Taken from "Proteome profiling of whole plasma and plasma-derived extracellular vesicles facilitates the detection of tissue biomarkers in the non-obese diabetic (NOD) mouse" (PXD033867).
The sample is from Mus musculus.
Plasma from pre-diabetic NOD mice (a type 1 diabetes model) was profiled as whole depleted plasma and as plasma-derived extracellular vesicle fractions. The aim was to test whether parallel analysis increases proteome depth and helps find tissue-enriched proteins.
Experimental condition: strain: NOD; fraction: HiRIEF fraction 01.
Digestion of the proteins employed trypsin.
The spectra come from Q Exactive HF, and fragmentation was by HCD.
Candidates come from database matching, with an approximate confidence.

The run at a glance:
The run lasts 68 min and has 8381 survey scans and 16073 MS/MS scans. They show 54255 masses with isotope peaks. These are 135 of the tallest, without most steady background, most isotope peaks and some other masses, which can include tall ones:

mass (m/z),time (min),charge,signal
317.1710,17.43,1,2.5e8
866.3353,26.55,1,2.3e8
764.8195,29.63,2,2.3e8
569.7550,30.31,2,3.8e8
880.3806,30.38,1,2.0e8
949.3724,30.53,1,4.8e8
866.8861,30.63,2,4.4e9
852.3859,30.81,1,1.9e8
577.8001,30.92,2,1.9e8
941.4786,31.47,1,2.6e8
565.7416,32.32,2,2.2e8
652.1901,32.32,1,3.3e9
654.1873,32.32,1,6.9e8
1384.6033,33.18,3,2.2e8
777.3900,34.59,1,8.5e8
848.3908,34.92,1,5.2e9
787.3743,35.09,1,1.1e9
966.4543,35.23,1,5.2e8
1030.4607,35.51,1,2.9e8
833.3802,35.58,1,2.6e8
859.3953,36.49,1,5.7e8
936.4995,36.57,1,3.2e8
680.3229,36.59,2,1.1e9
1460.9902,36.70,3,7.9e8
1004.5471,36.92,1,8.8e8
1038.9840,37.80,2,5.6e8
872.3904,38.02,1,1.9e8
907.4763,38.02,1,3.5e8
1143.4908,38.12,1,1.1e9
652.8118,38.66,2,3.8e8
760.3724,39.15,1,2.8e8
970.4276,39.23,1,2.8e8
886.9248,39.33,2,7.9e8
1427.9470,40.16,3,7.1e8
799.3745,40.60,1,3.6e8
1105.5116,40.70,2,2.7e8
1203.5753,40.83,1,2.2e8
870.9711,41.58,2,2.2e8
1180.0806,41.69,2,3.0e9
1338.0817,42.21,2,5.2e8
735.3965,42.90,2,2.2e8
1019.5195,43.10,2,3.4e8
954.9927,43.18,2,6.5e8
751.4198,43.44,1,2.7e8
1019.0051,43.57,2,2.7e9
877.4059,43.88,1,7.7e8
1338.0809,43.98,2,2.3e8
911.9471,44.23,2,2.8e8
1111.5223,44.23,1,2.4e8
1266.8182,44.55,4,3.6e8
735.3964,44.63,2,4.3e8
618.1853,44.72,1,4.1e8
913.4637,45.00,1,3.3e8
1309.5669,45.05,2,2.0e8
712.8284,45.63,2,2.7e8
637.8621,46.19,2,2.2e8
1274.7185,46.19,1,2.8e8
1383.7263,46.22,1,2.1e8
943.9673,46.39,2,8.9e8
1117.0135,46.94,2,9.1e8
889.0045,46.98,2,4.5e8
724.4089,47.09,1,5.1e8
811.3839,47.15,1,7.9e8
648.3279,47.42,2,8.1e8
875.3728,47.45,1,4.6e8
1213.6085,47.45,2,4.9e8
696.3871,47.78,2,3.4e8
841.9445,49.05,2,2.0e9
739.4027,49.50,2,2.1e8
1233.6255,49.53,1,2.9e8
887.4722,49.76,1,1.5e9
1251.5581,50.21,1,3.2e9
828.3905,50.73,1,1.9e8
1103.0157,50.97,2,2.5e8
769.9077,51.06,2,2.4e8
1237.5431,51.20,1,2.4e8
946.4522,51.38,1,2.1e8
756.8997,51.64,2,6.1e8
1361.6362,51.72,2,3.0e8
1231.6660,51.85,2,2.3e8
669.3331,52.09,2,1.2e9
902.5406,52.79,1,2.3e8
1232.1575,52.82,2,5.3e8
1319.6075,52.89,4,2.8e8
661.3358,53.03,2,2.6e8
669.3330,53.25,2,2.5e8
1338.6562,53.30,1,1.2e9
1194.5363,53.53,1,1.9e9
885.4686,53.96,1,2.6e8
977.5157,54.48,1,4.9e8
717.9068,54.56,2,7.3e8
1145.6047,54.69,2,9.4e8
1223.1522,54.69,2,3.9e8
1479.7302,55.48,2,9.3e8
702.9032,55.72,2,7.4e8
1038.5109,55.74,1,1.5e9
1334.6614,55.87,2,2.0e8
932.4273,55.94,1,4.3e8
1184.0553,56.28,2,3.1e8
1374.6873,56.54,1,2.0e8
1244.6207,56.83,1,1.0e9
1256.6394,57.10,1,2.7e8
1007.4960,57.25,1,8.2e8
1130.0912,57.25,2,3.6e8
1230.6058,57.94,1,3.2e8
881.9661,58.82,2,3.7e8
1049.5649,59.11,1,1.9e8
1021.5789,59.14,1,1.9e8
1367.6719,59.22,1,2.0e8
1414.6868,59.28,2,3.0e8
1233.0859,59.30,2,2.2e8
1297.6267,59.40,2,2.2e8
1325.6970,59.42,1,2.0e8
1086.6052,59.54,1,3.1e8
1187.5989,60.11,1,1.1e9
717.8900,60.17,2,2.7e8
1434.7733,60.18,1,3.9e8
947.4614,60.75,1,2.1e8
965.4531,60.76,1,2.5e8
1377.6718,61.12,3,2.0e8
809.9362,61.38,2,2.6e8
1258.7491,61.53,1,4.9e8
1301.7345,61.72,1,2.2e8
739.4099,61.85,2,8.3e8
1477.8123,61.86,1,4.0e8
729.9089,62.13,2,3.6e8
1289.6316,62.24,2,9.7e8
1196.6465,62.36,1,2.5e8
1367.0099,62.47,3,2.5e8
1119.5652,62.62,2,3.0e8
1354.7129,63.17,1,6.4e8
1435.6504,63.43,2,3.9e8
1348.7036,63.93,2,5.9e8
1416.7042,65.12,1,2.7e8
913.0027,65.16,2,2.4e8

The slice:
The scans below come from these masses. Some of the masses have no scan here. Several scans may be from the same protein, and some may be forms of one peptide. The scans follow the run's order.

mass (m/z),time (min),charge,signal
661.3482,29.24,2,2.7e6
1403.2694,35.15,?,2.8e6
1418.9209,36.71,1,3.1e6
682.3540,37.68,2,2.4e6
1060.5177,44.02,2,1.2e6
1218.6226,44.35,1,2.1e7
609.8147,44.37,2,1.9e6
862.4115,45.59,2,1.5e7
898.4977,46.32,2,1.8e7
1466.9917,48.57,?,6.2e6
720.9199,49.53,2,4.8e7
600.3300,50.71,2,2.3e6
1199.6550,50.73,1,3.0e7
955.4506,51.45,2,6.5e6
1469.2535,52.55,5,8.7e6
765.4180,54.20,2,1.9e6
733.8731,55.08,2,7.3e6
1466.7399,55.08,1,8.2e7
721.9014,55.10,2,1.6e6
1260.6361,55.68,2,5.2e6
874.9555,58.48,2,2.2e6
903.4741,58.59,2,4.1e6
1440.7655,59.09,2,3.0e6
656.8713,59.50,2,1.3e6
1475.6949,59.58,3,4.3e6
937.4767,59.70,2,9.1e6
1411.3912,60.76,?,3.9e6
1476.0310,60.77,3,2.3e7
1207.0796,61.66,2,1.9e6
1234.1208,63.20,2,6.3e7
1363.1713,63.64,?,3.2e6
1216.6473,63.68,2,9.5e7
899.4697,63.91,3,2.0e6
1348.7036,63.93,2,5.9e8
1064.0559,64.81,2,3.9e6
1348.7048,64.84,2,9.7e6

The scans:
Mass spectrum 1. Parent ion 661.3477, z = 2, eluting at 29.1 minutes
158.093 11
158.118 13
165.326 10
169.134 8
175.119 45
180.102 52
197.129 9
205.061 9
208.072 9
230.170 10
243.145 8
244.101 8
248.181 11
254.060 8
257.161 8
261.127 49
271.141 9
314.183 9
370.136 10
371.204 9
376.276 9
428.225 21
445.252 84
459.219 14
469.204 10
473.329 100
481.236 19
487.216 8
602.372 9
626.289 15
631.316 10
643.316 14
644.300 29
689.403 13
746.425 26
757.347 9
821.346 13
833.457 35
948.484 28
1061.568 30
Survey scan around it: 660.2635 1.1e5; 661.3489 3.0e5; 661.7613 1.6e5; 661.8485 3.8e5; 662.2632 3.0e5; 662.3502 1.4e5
Sequence: LM[Oxidation]LDSGSEPK[TMT6plex]
Assignment confidence: confident
Protein: Alpha-1B-glycoprotein (A1bg, Q19LI2)
Peak labels: 376.276 y1; 473.329 y2; 602.372 y3; 689.403 y4; 746.425 y5; 833.457 y6; 948.484 y7; 1061.568 y8; 261.127 b2; 197.129 b2-CH4SO; 230.170 tag ion

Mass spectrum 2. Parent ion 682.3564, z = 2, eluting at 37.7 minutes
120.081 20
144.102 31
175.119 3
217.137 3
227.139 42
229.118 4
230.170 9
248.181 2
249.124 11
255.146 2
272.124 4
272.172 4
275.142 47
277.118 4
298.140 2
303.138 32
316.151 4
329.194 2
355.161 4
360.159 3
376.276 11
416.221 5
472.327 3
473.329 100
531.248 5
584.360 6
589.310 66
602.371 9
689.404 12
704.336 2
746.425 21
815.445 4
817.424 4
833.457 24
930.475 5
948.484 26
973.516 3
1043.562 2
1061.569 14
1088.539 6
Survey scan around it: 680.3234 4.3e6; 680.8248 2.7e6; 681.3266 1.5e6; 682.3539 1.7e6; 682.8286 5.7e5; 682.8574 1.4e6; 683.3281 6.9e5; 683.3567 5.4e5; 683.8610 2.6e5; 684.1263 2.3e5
Against scan 1, the neutral mass is about 42.02 Da heavier. The peaks in common include scan 1's y1, y2, y3, y4, y5, y6, y7 and y8. Shifted by that mass: that scan's b2 to 303.138.
Sequence: [Acetyl]-LM[Oxidation]LDSGSEPK[TMT6plex]
Assignment confidence: confident
Protein: Alpha-1B-glycoprotein (A1bg, Q19LI2)
Peak labels: 376.276 y1; 473.329 y2; 602.371 y3; 689.404 y4; 746.425 y5; 833.457 y6; 948.484 y7; 1061.569 y8; 303.138 b2; 416.221 b3; 531.248 b4; 584.360 y3-H2O; 815.445 y6-H2O; 930.475 y7-H2O; 1043.562 y8-H2O; 275.142 a2; 229.118 int LD; 298.140 int LDS-H2O; 316.151 int LDS; 230.170 tag ion

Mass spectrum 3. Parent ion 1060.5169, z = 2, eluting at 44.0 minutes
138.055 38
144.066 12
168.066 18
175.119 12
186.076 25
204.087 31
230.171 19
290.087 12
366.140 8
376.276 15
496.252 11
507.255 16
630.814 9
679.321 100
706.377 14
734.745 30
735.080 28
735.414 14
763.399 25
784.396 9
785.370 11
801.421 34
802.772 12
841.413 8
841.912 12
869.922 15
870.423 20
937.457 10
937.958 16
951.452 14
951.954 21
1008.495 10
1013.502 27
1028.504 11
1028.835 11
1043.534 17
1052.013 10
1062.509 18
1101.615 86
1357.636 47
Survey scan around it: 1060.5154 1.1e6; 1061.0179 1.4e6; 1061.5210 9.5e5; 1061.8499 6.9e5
Sequence: [TMT6plex]-NWRDPDQTDGPGLGYLS
Assignment confidence: probable
Protein: Gelsolin (Gsn, P13020)
Peak labels: 706.377 y7; 763.399 y8; 801.421 b4; 1013.502 b6; 1357.636 b9; 679.321 b9++; 841.413 b13++; 869.922 b14++; 951.452 b15++; 784.396 b4-NH3; 1052.013 prec-NH3++; 230.171 tag ion; 841.912 b13++ iso1; 870.423 b14++ iso1; 951.954 b15++ iso1

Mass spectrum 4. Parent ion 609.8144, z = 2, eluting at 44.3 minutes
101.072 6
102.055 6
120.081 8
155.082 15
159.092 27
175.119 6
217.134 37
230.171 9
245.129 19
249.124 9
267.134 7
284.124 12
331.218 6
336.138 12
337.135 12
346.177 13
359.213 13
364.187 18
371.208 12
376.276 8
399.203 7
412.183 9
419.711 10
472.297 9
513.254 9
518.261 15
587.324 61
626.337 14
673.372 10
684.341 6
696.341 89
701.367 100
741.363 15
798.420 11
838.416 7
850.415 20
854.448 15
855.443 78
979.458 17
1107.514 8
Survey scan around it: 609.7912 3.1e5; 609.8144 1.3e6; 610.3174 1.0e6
Sequence: [TMT6plex]-ELDNPGPFT
Assignment confidence: confident
Protein: Alpha-1B-glycoprotein (A1bg, Q19LI2)
Peak labels: 267.134 y2; 364.187 y3; 518.261 y5; 359.213 b1; 472.297 b2; 587.324 b3; 701.367 b4; 798.420 b5; 855.443 b6; 102.055 y1-H2O; 249.124 y2-H2O; 346.177 y3-H2O; 684.341 b4-NH3; 838.416 b6-NH3; 331.218 a1; 673.372 a4; 155.082 int PG; 217.134 int PF-CO; 245.129 int PF; 399.203 int PGPF; 120.081 imm F; 230.171 tag ion

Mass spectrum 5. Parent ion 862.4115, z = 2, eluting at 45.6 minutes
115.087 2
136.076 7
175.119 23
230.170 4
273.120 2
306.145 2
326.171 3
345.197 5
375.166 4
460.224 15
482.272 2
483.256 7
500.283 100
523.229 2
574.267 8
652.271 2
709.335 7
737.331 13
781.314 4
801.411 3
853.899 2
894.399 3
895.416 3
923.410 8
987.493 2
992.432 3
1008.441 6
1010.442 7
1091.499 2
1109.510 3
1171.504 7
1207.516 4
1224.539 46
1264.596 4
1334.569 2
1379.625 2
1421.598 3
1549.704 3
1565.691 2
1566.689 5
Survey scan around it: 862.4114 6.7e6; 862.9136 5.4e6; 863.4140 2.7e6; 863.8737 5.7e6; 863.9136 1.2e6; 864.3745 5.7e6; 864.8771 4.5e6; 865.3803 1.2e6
Sequence: [TMT6plex]-DDNYWSVDPLDR
Assignment confidence: confident
Protein: Gelsolin (Gsn, P13020)
Peak labels: 175.119 y1; 500.283 y4; 801.411 y7; 987.493 y8; 1264.596 y10; 1379.625 y11; 345.197 b1; 460.224 b2; 574.267 b3; 737.331 b4; 923.410 b5; 1010.442 b6; 1109.510 b7; 1224.539 b8; 1549.704 b11; 273.120 y2-NH3; 482.272 y4-H2O; 483.256 y4-NH3; 992.432 b6-H2O; 1091.499 b7-H2O; 1207.516 b8-NH3; 709.335 a4; 895.416 a5; 853.899 prec-NH3++; 326.171 int DPL; 136.076 imm Y; 230.170 tag ion

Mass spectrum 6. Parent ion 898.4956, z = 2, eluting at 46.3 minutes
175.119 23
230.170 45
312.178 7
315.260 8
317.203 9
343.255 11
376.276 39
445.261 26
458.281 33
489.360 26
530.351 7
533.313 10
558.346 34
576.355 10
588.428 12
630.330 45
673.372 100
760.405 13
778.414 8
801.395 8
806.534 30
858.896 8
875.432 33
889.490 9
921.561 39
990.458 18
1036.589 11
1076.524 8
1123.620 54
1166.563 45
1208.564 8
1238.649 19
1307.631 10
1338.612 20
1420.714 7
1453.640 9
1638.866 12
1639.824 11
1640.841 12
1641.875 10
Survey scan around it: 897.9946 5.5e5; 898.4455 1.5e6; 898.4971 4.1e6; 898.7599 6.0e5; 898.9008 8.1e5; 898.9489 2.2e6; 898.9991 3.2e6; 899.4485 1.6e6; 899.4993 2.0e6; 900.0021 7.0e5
Sequence: [TMT6plex]-SGALN[Deamidated]SN[Deamidated]DAFVLK[TMT6plex]
Assignment confidence: confident
Protein: Gelsolin (Gsn, P13020)
Peak labels: 376.276 y1; 489.360 y2; 588.428 y3; 806.534 y5; 921.561 y6; 1036.589 y7; 1123.620 y8; 1238.649 y9; 317.203 b1; 445.261 b3; 558.346 b4; 673.372 b5; 760.405 b6; 875.432 b7; 990.458 b8; 1208.564 b10; 1307.631 b11; 1420.714 b12; 530.351 a4; 889.490 prec-H2O++; 230.170 tag ion

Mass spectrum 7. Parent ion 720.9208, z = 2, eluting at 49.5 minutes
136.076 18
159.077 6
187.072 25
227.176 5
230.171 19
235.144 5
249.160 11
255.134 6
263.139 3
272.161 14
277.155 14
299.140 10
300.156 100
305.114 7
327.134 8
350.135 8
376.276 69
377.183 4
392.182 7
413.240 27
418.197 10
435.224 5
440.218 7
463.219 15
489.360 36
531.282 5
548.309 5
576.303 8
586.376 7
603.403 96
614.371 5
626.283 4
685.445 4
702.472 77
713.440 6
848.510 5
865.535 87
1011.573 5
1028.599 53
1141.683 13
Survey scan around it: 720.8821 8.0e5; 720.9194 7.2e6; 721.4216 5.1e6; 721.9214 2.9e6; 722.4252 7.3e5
Sequence: DAILYYVNLK[TMT6plex]
Assignment confidence: confident
Protein: Alpha-1B-glycoprotein (A1bg, Q19LI2)
Peak labels: 376.276 y1; 489.360 y2; 603.403 y3; 702.472 y4; 865.535 y5; 1028.599 y6; 1141.683 y7; 187.072 b2; 300.156 b3; 413.240 b4; 576.303 b5; 586.376 y3-NH3; 685.445 y4-NH3; 848.510 y5-NH3; 1011.573 y6-NH3; 159.077 a2; 272.161 a3; 548.309 a5; 227.176 int IL; 235.144 int YV-CO; 249.160 int LY-CO; 263.139 int YV; 277.155 int LY; 299.140 int YY-CO; 327.134 int YY; 377.183 int YVN; 440.218 int LYY; 136.076 imm Y; 230.171 tag ion

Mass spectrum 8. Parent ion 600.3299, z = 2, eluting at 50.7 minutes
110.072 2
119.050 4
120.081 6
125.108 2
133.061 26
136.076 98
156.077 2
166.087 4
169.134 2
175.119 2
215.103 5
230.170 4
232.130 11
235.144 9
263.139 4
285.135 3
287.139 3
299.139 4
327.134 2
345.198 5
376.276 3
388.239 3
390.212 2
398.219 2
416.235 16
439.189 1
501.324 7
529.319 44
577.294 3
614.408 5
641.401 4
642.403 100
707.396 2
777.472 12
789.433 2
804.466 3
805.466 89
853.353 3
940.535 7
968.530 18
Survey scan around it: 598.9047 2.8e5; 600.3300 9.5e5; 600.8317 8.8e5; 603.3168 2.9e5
Sequence: [TMT6plex]-DAILYYVN
Assignment confidence: confident
Protein: Alpha-1B-glycoprotein (A1bg, Q19LI2)
Peak labels: 133.061 y1; 232.130 y2; 345.198 b1; 416.235 b2; 529.319 b3; 642.403 b4; 805.466 b5; 968.530 b6; 215.103 y2-NH3; 388.239 a2; 501.324 a3; 614.408 a4; 777.472 a5; 940.535 a6; 235.144 int YV-CO; 263.139 int YV; 299.139 int YY-CO; 327.134 int YY; 136.076 imm Y; 230.170 tag ion

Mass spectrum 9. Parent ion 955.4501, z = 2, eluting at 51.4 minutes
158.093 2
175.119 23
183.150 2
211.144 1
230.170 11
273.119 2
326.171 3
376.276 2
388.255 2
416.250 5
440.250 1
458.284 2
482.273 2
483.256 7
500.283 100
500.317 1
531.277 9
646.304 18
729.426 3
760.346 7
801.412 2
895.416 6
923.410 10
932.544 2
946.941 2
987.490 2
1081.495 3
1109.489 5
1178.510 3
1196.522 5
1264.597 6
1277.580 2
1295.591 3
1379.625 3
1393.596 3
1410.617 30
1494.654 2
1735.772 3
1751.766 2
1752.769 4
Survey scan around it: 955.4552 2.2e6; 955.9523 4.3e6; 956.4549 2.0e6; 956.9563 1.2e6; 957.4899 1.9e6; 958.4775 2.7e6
Relative to scan 5, the neutral mass is about 186.08 Da heavier. Shared peaks include that scan's y1, y4, y7, y8, y10 and y11. Shifted by that mass: that scan's b1 to 531.277 (b2 here), b2 to 646.304 (b3 here), b3 to 760.346 (b4 here), b4 to 923.410 (b5 here), b5 to 1109.489 (b6 here).
Sequence: [TMT6plex]-WDDNYWSVDPLDR
Assignment confidence: confident
Protein: Gelsolin (Gsn, P13020)
Peak labels: 175.119 y1; 500.283 y4; 801.412 y7; 987.490 y8; 1264.597 y10; 1379.625 y11; 1494.654 y12; 416.250 b1; 531.277 b2; 646.304 b3; 760.346 b4; 923.410 b5; 1109.489 b6; 1196.522 b7; 1295.591 b8; 1410.617 b9; 1735.772 b12; 158.093 y1-NH3; 273.119 y2-NH3; 482.273 y4-H2O; 483.256 y4-NH3; 1178.510 b7-H2O; 1277.580 b8-H2O; 1393.596 b9-NH3; 388.255 a1; 895.416 a5; 1081.495 a6; 946.941 prec-NH3++; 183.150 int PL-CO; 211.144 int PL; 326.171 int DPL; 230.170 tag ion

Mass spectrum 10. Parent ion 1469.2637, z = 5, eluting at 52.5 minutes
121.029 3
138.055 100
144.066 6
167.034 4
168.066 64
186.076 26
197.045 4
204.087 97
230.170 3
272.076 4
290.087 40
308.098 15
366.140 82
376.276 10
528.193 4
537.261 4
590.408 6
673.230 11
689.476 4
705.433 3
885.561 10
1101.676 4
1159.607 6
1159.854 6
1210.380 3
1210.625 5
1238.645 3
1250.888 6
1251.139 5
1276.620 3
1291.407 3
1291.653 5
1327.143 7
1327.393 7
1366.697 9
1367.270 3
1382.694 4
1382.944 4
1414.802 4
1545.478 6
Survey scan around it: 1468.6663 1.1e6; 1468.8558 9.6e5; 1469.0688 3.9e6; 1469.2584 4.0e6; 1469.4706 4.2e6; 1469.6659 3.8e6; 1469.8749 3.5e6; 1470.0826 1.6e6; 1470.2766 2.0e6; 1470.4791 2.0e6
Sequence: no reliable match

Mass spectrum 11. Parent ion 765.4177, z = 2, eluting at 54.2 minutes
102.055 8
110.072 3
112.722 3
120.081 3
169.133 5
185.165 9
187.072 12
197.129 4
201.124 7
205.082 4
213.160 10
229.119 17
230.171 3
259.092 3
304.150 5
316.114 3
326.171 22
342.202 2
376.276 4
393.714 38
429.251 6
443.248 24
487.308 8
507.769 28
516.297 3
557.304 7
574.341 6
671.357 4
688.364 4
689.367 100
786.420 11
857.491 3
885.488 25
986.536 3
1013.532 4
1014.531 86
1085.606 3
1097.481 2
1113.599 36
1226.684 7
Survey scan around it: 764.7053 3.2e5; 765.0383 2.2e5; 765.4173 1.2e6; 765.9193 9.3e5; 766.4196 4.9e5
Sequence: [TMT6plex]-SGISDPVEVIVEG
Assignment confidence: confident
Protein: Alpha-1B-glycoprotein (A1bg, Q19LI2)
Peak labels: 205.082 y2; 304.150 y3; 487.308 b3; 574.341 b4; 689.367 b5; 786.420 b6; 885.488 b7; 1014.531 b8; 1113.599 b9; 1226.684 b10; 187.072 y2-H2O; 671.357 b5-H2O; 857.491 a7; 986.536 a8; 1085.606 a9; 169.133 int PV-CO; 185.165 int VI-CO; 197.129 int PV; 201.124 int IS; 213.160 int VI; 229.119 int VE; 326.171 int PVE; 342.202 int EVI; 102.055 imm E; 230.171 tag ion

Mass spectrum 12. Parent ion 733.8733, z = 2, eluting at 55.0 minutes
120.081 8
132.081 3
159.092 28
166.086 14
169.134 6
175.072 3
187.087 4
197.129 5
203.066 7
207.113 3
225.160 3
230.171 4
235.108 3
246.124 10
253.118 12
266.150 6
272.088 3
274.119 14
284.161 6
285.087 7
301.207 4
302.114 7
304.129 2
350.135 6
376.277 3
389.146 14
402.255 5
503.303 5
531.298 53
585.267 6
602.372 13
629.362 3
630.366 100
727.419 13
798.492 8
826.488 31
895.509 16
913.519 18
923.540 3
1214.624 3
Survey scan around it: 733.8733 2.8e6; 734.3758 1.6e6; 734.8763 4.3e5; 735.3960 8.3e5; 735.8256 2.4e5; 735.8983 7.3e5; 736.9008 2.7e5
Sequence: [TMT6plex]-ATEVPVSWDSF
Assignment confidence: confident
Protein: Gelsolin (Gsn, P13020)
Peak labels: 166.086 y1; 253.118 y2; 301.207 b1; 402.255 b2; 531.298 b3; 630.366 b4; 727.419 b5; 826.488 b6; 913.519 b7; 1214.624 b9; 235.108 y2-H2O; 350.135 y3-H2O; 895.509 b7-H2O; 503.303 a3; 602.372 a4; 798.492 a6; 169.134 int VP-CO; 175.072 int DS-CO; 197.129 int VP; 203.066 int DS; 246.124 int SW-CO; 266.150 int PVS-H2O; 274.119 int SW; 284.161 int PVS; 302.114 int WD; 389.146 int SWD; 585.267 int PVSWD; 120.081 imm F; 159.092 imm W; 230.171 tag ion

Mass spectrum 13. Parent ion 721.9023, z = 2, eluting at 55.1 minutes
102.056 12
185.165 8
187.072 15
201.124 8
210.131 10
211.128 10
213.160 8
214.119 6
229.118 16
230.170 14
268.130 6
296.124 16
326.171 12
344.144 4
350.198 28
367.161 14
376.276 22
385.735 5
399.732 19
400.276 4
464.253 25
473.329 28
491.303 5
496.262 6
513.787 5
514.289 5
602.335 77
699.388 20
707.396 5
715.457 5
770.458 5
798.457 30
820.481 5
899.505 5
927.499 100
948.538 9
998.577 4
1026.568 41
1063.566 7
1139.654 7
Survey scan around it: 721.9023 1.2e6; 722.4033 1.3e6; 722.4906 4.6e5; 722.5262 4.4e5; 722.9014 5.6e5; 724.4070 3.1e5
Against scan 11, this peptide measures about 87.03 Da lighter. Moved by the same mass: scan 11's b3 to 400.276 (b2 here), b5 to 602.335 (b4 here), b6 to 699.388 (b5 here), b7 to 798.457 (b6 here), b8 to 927.499 (b7 here).
Sequence: [TMT6plex]-GISDPVEVIVEG
Assignment confidence: confident
Protein: Alpha-1B-glycoprotein (A1bg, Q19LI2)
Peak labels: 400.276 b2; 602.335 b4; 699.388 b5; 798.457 b6; 927.499 b7; 1026.568 b8; 1139.654 b9; 187.072 y2-H2O; 770.458 a6; 899.505 a7; 998.577 a8; 185.165 int VI-CO; 201.124 int IS; 213.160 int VI; 229.118 int VE; 326.171 int PVE; 102.056 imm E; 230.170 tag ion

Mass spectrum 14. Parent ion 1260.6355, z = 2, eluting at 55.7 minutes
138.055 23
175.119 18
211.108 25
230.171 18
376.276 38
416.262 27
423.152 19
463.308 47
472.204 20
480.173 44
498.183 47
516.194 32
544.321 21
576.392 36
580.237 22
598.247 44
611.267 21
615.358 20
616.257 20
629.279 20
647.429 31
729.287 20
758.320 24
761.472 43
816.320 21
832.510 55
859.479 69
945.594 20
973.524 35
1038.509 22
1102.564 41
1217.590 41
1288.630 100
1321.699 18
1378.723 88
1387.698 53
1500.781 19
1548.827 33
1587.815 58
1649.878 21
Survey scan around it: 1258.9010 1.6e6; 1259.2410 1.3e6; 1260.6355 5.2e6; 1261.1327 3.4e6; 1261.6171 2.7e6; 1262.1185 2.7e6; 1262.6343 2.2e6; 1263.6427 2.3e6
Sequence: [TMT6plex]-NGAGSMSVSLVADENPFAQGALR
Assignment confidence: confident
Protein: Gelsolin (Gsn, P13020)
Peak labels: 175.119 y1; 416.262 y4; 544.321 y5; 615.358 y6; 859.479 y8; 973.524 y9; 1102.564 y10; 1217.590 y11; 1288.630 y12; 1387.698 y13; 1500.781 y14; 1587.815 y15; 230.171 tag ion

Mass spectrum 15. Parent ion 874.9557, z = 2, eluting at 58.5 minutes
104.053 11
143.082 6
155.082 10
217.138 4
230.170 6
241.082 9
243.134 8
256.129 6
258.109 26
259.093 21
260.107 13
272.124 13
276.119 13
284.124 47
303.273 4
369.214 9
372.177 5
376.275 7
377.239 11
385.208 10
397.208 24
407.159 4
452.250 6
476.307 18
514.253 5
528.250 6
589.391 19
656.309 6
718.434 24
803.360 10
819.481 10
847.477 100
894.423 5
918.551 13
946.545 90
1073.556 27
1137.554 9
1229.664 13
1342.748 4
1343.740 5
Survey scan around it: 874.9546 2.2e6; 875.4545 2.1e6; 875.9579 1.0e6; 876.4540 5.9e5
Sequence: [TMT6plex]-FVIEEVPGELMQE
Assignment confidence: confident
Protein: Gelsolin (Gsn, P13020)
Peak labels: 276.119 y2; 407.159 y3; 803.360 y7; 377.239 b1; 476.307 b2; 589.391 b3; 718.434 b4; 847.477 b5; 946.545 b6; 1229.664 b9; 1342.748 b10; 258.109 y2-H2O; 259.093 y2-NH3; 819.481 a5; 918.551 a6; 155.082 int PG; 243.134 int IE; 260.107 int MQ; 284.124 int PGE; 372.177 int IEE; 397.208 int PGEL; 528.250 int PGELM; 656.309 int PGELMQ; 104.053 imm M; 230.170 tag ion; 1343.740 b10 iso1

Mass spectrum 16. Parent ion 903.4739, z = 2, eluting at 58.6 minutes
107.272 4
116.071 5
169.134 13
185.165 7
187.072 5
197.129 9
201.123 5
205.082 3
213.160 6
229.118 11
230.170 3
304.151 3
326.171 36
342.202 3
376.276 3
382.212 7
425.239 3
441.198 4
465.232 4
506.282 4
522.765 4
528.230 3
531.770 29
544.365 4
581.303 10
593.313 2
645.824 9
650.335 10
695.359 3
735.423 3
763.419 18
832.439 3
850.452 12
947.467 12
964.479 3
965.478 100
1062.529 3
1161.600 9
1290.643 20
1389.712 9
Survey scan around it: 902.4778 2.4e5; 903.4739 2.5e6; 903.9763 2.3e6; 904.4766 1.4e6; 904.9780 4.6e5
Against scan 11, this peptide measures about 276.11 Da heavier. The peaks in common include that scan's y2 and y3. Moved by the same mass: scan 11's b3 to 763.419 (b5 here), b4 to 850.452 (b6 here), b5 to 965.478 (b7 here), b6 to 1062.529 (b8 here), b7 to 1161.600 (b9 here).
Sequence: [TMT6plex]-FESGISDPVEVIVEG
Assignment confidence: confident
Protein: Alpha-1B-glycoprotein (A1bg, Q19LI2)
Peak labels: 205.082 y2; 304.151 y3; 506.282 b2; 593.313 b3; 650.335 b4; 763.419 b5; 850.452 b6; 965.478 b7; 1062.529 b8; 1161.600 b9; 1290.643 b10; 1389.712 b11; 187.072 y2-H2O; 832.439 b6-H2O; 947.467 b7-H2O; 735.423 a5; 169.134 int PV-CO; 185.165 int VI-CO; 197.129 int PV; 201.123 int IS; 213.160 int VI; 229.118 int VE; 326.171 int PVE; 342.202 int EVI; 425.239 int PVEV; 441.198 int DPVE; 230.170 tag ion

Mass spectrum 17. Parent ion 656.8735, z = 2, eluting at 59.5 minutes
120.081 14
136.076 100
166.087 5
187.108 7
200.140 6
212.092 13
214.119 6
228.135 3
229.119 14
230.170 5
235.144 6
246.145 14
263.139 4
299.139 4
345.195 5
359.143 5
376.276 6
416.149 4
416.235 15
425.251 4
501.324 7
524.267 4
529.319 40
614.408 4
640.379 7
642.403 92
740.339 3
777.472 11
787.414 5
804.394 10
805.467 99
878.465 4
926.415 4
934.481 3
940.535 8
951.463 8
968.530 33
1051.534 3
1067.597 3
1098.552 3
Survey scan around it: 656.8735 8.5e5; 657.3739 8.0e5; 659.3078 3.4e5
Relative to scan 8, this peptide measures about 113.09 Da heavier. The peaks in common include that scan's b1, b2, b3, b4, b5 and b6. Shifted by that mass: that scan's y1 to 246.145 (y2 here).
Sequence: [TMT6plex]-DAILYYVNL
Assignment confidence: confident
Protein: Alpha-1B-glycoprotein (A1bg, Q19LI2)
Peak labels: 246.145 y2; 345.195 b1; 416.235 b2; 529.319 b3; 642.403 b4; 805.467 b5; 968.530 b6; 1067.597 b7; 228.135 y2-H2O; 229.119 y2-NH3; 501.324 a3; 614.408 a4; 777.472 a5; 940.535 a6; 214.119 int VN; 235.144 int YV-CO; 263.139 int YV; 136.076 imm Y; 230.170 tag ion

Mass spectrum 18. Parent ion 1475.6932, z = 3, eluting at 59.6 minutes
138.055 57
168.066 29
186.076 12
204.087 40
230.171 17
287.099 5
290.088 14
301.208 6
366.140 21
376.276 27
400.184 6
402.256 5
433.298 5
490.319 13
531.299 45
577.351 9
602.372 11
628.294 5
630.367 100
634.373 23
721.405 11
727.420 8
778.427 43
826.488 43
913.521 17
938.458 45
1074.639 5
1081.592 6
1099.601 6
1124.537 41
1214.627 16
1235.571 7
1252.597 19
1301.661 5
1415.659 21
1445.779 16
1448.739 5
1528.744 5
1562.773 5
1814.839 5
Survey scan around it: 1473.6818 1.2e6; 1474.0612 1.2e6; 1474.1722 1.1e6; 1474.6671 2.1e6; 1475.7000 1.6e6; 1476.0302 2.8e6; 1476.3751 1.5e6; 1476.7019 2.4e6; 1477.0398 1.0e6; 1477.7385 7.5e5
Sequence: [TMT6plex]-ATEVPVSWDSFNN[Deamidated]GDC[Carbamidomethyl]FILDLGNN[Deamidated]IYQWC[Carbamidomethyl]GSGSNK[TMT6plex]
Assignment confidence: unlikely
Runners-up: [TMT6plex]-ATEVPVSWDSFNN[Deamidated]GDC[Carbamidomethyl]FILDLGN[Deamidated]NIYQWC[Carbamidomethyl]GSGSNK[TMT6plex] (unlikely); [TMT6plex]-ATEVPVSWDSFNNGDC[Carbamidomethyl]FILDLGN[Deamidated]NIYQWC[Carbamidomethyl]GSGSNK[TMT6plex] via the M+1 peak (unlikely); [TMT6plex]-ATEVPVSWDSFNN[Deamidated]GDC[Carbamidomethyl]FILDLGNNIYQWC[Carbamidomethyl]GSGSNK[TMT6plex] via the M+1 peak (unlikely)
Protein: Gelsolin (Gsn, P13020)
Peak labels under the best match: 376.276 y1; 490.319 y2; 577.351 y3; 634.373 y4; 721.405 y5; 778.427 y6; 938.458 y7; 1124.537 y8; 1252.597 y9; 1415.659 y10; 1528.744 y11; 1814.839 y14; 301.208 b1; 402.256 b2; 531.299 b3; 630.367 b4; 727.420 b5; 826.488 b6; 913.521 b7; 1099.601 b8; 1214.627 b9; 1301.661 b10; 1448.739 b11; 1562.773 b12; 1235.571 y9-NH3; 1081.592 b8-H2O; 602.372 a4; 287.099 int NN[Deamidated]G; 400.184 int DLGN; 230.171 tag ion

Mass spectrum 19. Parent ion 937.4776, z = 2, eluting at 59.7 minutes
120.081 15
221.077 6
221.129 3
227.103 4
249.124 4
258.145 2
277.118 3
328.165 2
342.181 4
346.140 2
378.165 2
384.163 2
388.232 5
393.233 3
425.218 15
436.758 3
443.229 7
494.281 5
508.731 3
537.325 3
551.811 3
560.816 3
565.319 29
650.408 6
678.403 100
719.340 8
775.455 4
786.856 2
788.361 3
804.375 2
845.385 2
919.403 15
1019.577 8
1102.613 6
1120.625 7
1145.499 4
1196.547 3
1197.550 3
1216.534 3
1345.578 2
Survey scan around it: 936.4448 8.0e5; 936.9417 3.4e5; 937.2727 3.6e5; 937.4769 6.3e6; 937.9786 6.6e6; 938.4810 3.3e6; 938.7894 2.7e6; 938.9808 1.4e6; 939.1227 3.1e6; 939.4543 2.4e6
Sequence: [TMT6plex]-YTALPPFTFESGISD
Assignment confidence: confident
Protein: Alpha-1B-glycoprotein (A1bg, Q19LI2)
Peak labels: 221.077 y2; 1196.547 y11; 393.233 b1; 494.281 b2; 565.319 b3; 678.403 b4; 775.455 b5; 1019.577 b7; 1120.625 b8; 1102.613 b8-H2O; 537.325 a3; 650.408 a4; 221.129 int FT-CO; 249.124 int FT; 258.145 int SGI; 277.118 int FE; 342.181 int PPF; 378.165 int TFE; 443.229 int PPFT; 719.340 int PPFTFE; 120.081 imm F; 1197.550 y11 iso1

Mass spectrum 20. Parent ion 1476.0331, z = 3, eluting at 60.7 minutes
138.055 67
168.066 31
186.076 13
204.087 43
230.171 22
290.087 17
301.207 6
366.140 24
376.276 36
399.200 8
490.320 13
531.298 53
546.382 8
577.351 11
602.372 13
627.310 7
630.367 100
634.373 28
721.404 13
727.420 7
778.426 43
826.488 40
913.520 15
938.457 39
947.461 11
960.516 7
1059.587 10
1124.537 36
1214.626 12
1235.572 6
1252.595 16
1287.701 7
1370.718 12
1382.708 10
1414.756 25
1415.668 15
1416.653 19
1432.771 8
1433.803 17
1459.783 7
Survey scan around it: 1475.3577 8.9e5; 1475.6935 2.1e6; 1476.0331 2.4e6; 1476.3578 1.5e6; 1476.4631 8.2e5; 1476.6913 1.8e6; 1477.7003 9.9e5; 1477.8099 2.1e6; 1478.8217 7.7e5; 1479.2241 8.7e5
Sequence: [TMT6plex]-ATEVPVSWDSFNN[Deamidated]GDC[Carbamidomethyl]FILDLGNNIYQWC[Carbamidomethyl]GSGSNK[TMT6plex] via the M+2 peak
Assignment confidence: possible
Runners-up: [TMT6plex]-ATEVPVSWDSFN[Deamidated]NGDC[Carbamidomethyl]FILDLGNNIYQWC[Carbamidomethyl]GSGSNK[TMT6plex] via the M+2 peak (unlikely); [TMT6plex]-ATEVPVSWDSFNNGDC[Carbamidomethyl]FILDLGN[Deamidated]NIYQWC[Carbamidomethyl]GSGSNK[TMT6plex] via the M+2 peak (unlikely); [TMT6plex]-ATEVPVSWDSFNNGDC[Carbamidomethyl]FILDLGNN[Deamidated]IYQWC[Carbamidomethyl]GSGSNK[TMT6plex] via the M+2 peak (unlikely)
Protein: Gelsolin (Gsn, P13020)
Peak labels under the best match: 376.276 y1; 490.320 y2; 577.351 y3; 634.373 y4; 721.404 y5; 778.426 y6; 938.457 y7; 1124.537 y8; 1252.595 y9; 1415.668 y10; 301.207 b1; 531.298 b3; 630.367 b4; 727.420 b5; 826.488 b6; 913.520 b7; 1214.626 b9; 1235.572 y9-NH3; 602.372 a4; 399.200 int LGNN; 230.171 tag ion

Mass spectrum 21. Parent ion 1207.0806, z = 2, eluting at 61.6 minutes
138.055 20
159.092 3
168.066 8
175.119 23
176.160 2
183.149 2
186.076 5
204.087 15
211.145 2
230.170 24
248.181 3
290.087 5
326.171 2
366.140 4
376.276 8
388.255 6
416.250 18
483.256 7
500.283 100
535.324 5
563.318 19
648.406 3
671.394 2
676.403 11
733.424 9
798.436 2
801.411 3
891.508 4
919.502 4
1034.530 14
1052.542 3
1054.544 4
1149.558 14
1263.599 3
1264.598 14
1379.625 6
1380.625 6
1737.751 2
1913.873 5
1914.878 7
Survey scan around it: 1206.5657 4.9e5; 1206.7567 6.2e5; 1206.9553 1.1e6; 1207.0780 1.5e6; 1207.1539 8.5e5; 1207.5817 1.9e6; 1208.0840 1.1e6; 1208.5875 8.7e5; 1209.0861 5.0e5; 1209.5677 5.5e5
Against scan 9, this peptide measures about 503.26 Da heavier. Recurring here: scan 9's b1, y1, y4, y7, y10 and y11. Shifted by that mass: scan 9's b2 to 1034.530 (b6 here), b3 to 1149.558 (b7 here), b4 to 1263.599 (b8 here), b9 to 1913.873 (b13 here).
Sequence: [TMT6plex]-WFLGWDDNYWSVDPLDR
Assignment confidence: confident
Protein: Gelsolin (Gsn, P13020)
Peak labels: 175.119 y1; 500.283 y4; 801.411 y7; 1264.598 y10; 1379.625 y11; 1737.751 y14; 416.250 b1; 563.318 b2; 676.403 b3; 733.424 b4; 919.502 b5; 1034.530 b6; 1149.558 b7; 1263.599 b8; 1913.873 b13; 483.256 y4-NH3; 388.255 a1; 535.324 a2; 648.406 a3; 891.508 a5; 183.149 int PL-CO; 211.145 int PL; 326.171 int DPL; 159.092 imm W; 230.170 tag ion; 1380.625 y11 iso1; 1914.878 b13 iso1

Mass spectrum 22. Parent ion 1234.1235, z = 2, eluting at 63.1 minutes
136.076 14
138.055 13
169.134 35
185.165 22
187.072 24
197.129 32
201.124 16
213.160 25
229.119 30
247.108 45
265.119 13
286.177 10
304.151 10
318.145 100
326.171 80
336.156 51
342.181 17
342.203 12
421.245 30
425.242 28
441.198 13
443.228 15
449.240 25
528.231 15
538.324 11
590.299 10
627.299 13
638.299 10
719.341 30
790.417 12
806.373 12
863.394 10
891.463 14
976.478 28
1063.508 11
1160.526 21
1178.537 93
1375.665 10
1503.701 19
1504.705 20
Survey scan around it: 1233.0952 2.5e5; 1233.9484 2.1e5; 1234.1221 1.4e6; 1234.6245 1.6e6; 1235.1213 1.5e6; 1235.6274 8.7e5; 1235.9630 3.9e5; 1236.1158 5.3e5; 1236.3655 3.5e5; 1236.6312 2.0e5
Sequence: YTALPPFTFESGISDPVEVIVEG
Assignment confidence: probable
Protein: Alpha-1B-glycoprotein (A1bg, Q19LI2)
Peak labels: 304.151 y3; 265.119 b2; 336.156 b3; 449.240 b4; 790.417 b7; 891.463 b8; 187.072 y2-H2O; 247.108 b2-H2O; 318.145 b3-H2O; 421.245 a4; 286.177 int TAL; 326.171 int PVE; 342.181 int PPF; 342.203 int EVI; 425.242 int PVEV; 441.198 int DPVE; 443.228 int PPFT; 538.324 int PVEVI; 590.299 int PPFTF; 719.341 int PPFTFE; 136.076 imm Y

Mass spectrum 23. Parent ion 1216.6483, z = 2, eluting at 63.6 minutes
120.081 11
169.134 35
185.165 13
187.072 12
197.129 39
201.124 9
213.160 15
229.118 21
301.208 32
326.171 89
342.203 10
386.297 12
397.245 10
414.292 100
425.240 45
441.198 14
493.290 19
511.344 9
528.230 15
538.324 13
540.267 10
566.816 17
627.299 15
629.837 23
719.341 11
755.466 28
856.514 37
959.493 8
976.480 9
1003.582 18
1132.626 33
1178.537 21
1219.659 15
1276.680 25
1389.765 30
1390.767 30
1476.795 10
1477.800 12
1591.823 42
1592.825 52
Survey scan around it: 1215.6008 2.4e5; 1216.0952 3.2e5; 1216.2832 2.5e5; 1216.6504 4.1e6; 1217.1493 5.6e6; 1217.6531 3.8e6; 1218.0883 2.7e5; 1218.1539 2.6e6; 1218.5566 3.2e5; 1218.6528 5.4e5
Compared with scan 22, the neutral mass is about 34.95 Da lighter. Moved by the same mass: scan 22's b3 to 301.208 (b1 here), b4 to 414.292 (b2 here), b7 to 755.466 (b5 here), b8 to 856.514 (b6 here).
Sequence: [TMT6plex]-ALPPFTFESGISDPVEVIVEG
Assignment confidence: confident
Protein: Alpha-1B-glycoprotein (A1bg, Q19LI2)
Peak labels: 301.208 b1; 414.292 b2; 511.344 b3; 755.466 b5; 856.514 b6; 1003.582 b7; 1132.626 b8; 1219.659 b9; 1276.680 b10; 1389.765 b11; 1476.795 b12; 1591.823 b13; 187.072 y2-H2O; 386.297 a2; 169.134 int PV-CO; 185.165 int VI-CO; 197.129 int PV; 201.124 int IS; 213.160 int VI; 229.118 int VE; 326.171 int PVE; 342.203 int EVI; 425.240 int PVEV; 441.198 int DPVE; 538.324 int PVEVI; 719.341 int PPFTFE; 120.081 imm F; 1390.767 b11 iso1; 1477.800 b12 iso1; 1592.825 b13 iso1

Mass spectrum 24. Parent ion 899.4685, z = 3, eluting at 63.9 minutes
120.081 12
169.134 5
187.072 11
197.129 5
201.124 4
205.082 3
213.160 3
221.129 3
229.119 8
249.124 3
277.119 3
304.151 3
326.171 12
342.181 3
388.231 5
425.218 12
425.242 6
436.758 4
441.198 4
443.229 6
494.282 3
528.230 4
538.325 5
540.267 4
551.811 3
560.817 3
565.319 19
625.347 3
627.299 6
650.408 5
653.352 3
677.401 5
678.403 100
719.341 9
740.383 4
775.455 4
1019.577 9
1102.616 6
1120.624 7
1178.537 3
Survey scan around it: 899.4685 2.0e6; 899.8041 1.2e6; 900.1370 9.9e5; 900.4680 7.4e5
Against scan 22, the neutral mass is about 229.15 Da heavier. The peaks in common include that scan's y3. Shifted by that mass: that scan's b2 to 494.282, b3 to 565.319, b4 to 678.403, b7 to 1019.577, b8 to 1120.624.
Sequence: [TMT6plex]-YTALPPFTFESGISDPVEVIVEG
Assignment confidence: probable
Protein: Alpha-1B-glycoprotein (A1bg, Q19LI2)
Peak labels: 205.082 y2; 304.151 y3; 494.282 b2; 565.319 b3; 678.403 b4; 775.455 b5; 1019.577 b7; 1120.624 b8; 187.072 y2-H2O; 1102.616 b8-H2O; 650.408 a4; 169.134 int PV-CO; 197.129 int PV; 201.124 int IS; 213.160 int VI; 221.129 int FT-CO; 229.119 int VE; 249.124 int FT; 277.119 int FE; 326.171 int PVE; 342.181 int PPF; 425.242 int PVEV; 441.198 int DPVE; 443.229 int PPFT; 538.325 int PVEVI; 719.341 int PPFTFE; 120.081 imm F

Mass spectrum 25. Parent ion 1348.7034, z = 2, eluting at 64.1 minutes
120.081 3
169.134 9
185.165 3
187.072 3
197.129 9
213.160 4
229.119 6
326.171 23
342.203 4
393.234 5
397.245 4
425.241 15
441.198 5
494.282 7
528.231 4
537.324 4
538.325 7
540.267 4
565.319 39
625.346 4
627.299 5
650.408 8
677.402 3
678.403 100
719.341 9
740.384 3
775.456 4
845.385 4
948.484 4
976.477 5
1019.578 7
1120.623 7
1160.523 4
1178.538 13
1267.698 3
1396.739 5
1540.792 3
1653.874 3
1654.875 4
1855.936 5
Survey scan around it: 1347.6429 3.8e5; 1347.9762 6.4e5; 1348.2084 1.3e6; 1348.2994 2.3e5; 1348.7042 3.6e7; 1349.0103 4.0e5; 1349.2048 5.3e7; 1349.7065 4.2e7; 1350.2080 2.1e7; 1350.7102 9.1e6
The same neutral mass as scan 24, at another charge and at about the same time. Shared peaks include that scan's b2, b3, b4, b5, b7 and b8.
Sequence: [TMT6plex]-YTALPPFTFESGISDPVEVIVEG
Assignment confidence: confident
Protein: Alpha-1B-glycoprotein (A1bg, Q19LI2)
Peak labels: 393.234 b1; 494.282 b2; 565.319 b3; 678.403 b4; 775.456 b5; 1019.578 b7; 1120.623 b8; 1267.698 b9; 1396.739 b10; 1540.792 b12; 1653.874 b13; 1855.936 b15; 187.072 y2-H2O; 537.324 a3; 650.408 a4; 169.134 int PV-CO; 185.165 int VI-CO; 197.129 int PV; 213.160 int VI; 229.119 int VE; 326.171 int PVE; 342.203 int EVI; 425.241 int PVEV; 441.198 int DPVE; 538.325 int PVEVI; 719.341 int PPFTFE; 120.081 imm F; 1654.875 b13 iso1

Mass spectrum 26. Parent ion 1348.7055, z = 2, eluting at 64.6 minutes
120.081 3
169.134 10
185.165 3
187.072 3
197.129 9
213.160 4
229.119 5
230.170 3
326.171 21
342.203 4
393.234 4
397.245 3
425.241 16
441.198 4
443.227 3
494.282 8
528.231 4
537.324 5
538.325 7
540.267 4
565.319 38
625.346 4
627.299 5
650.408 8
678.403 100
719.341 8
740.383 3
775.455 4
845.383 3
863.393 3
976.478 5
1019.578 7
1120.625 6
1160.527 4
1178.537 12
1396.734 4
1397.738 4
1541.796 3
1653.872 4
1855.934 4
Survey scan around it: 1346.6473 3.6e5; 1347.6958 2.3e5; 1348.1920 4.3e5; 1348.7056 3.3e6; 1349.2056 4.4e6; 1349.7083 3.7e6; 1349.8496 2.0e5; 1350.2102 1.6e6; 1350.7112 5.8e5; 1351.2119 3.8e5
Same precursor as scan 25. Recurring here: that scan's b3, b4, b5, b7, b8, b10, b13 and b15.
Sequence: [TMT6plex]-YTALPPFTFESGISDPVEVIVEG
Assignment confidence: probable
Protein: Alpha-1B-glycoprotein (A1bg, Q19LI2)
Peak labels: 393.234 b1; 494.282 b2; 565.319 b3; 678.403 b4; 775.455 b5; 1019.578 b7; 1120.625 b8; 1396.734 b10; 1653.872 b13; 1855.934 b15; 187.072 y2-H2O; 537.324 a3; 650.408 a4; 169.134 int PV-CO; 185.165 int VI-CO; 197.129 int PV; 213.160 int VI; 229.119 int VE; 326.171 int PVE; 342.203 int EVI; 425.241 int PVEV; 441.198 int DPVE; 443.227 int PPFT; 538.325 int PVEVI; 719.341 int PPFTFE; 120.081 imm F; 230.170 tag ion; 1397.738 b10 iso1

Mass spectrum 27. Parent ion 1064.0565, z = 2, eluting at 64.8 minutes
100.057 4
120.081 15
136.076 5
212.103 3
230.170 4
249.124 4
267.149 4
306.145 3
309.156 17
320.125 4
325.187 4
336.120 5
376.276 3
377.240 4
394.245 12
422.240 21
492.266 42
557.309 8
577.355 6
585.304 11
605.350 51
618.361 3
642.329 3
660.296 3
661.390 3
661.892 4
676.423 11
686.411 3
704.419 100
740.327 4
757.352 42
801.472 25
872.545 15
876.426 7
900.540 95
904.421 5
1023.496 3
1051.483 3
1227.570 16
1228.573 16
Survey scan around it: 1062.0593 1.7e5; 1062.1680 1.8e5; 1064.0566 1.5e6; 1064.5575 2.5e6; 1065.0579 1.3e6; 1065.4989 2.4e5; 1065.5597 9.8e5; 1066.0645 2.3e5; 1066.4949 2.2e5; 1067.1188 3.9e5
Sequence: [TMT6plex]-FDLVPVPPNLYGDFFTG
Assignment confidence: probable
Protein: Gelsolin (Gsn, P13020)
Peak labels: 1227.570 y11; 377.240 b1; 492.266 b2; 605.350 b3; 704.419 b4; 801.472 b5; 900.540 b6; 306.145 y3-H2O; 686.411 b4-H2O; 577.355 a3; 676.423 a4; 872.545 a6; 212.103 int PN; 249.124 int FT; 309.156 int PPN; 320.125 int GDF; 325.187 int PNL; 336.120 int YGD; 422.240 int PPNL; 585.304 int PPNLY; 618.361 int PVPPNL; 642.329 int PPNLYG; 660.296 int PNLYGD; 120.081 imm F; 136.076 imm Y; 230.170 tag ion; 1228.573 y11 iso1

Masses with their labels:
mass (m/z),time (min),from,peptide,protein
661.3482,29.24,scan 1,LM[Oxidation]LDSGSEPK[TMT6plex],A1bg
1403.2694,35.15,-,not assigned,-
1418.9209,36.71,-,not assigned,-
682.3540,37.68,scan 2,[Acetyl]-LM[Oxidation]LDSGSEPK[TMT6plex],A1bg
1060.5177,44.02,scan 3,[TMT6plex]-NWRDPDQTDGPGLGYLS,Gsn
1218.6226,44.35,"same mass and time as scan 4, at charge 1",[TMT6plex]-ELDNPGPFT,A1bg
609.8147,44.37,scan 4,[TMT6plex]-ELDNPGPFT,A1bg
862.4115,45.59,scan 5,[TMT6plex]-DDNYWSVDPLDR,Gsn
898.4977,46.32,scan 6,[TMT6plex]-SGALN[Deamidated]SN[Deamidated]DAFVLK[TMT6plex],Gsn
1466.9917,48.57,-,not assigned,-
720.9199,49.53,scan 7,DAILYYVNLK[TMT6plex],A1bg
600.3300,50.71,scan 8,[TMT6plex]-DAILYYVN,A1bg
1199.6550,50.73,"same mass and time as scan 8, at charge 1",[TMT6plex]-DAILYYVN,A1bg
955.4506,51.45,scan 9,[TMT6plex]-WDDNYWSVDPLDR,Gsn
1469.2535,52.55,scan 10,not assigned,-
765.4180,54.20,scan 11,[TMT6plex]-SGISDPVEVIVEG,A1bg
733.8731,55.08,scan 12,[TMT6plex]-ATEVPVSWDSF,Gsn
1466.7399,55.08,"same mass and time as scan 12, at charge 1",[TMT6plex]-ATEVPVSWDSF,Gsn
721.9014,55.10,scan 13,[TMT6plex]-GISDPVEVIVEG,A1bg
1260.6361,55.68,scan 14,[TMT6plex]-NGAGSMSVSLVADENPFAQGALR,Gsn
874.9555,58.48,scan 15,[TMT6plex]-FVIEEVPGELMQE,Gsn
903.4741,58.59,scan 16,[TMT6plex]-FESGISDPVEVIVEG,A1bg
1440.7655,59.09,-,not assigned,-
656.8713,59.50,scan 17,[TMT6plex]-DAILYYVNL,A1bg
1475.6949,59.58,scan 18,[TMT6plex]-ATEVPVSWDSFNN[Deamidated]GDC[Carbamidomethyl]FILDLGNN[Deamidated]IYQWC[Carbamidomethyl]GSGSNK[TMT6plex] (modification uncertain),Gsn
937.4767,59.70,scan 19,[TMT6plex]-YTALPPFTFESGISD,A1bg
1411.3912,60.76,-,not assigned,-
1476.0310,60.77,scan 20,[TMT6plex]-ATEVPVSWDSFNN[Deamidated]GDC[Carbamidomethyl]FILDLGNNIYQWC[Carbamidomethyl]GSGSNK[TMT6plex] via the M+2 peak (uncertain),Gsn
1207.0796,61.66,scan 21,[TMT6plex]-WFLGWDDNYWSVDPLDR,Gsn
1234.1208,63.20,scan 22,YTALPPFTFESGISDPVEVIVEG,A1bg
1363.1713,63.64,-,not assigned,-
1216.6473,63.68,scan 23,[TMT6plex]-ALPPFTFESGISDPVEVIVEG,A1bg
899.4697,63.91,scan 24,[TMT6plex]-YTALPPFTFESGISDPVEVIVEG,A1bg
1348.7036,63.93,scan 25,[TMT6plex]-YTALPPFTFESGISDPVEVIVEG,A1bg
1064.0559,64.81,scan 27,[TMT6plex]-FDLVPVPPNLYGDFFTG,Gsn
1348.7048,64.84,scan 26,[TMT6plex]-YTALPPFTFESGISDPVEVIVEG,A1bg

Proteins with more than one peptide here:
- Scans 1, 2, 4, 7, 8, 11, 13, 16, 17, 19, 22, 23, 24, 25 and 26: 11 peptides of Alpha-1B-glycoprotein (A1bg, Q19LI2). These scans cover residues 21-30, 273-291 and 490-512 of its 512 residues.
- Scans 3, 5, 6, 9, 12, 14, 15, 18, 20, 21 and 27: 10 peptides of Gelsolin (Gsn, P13020). These scans cover residues 74-90, 198-232, 303-325, 393-409, 583-595, 677-689 and 757-773 of its 780 residues.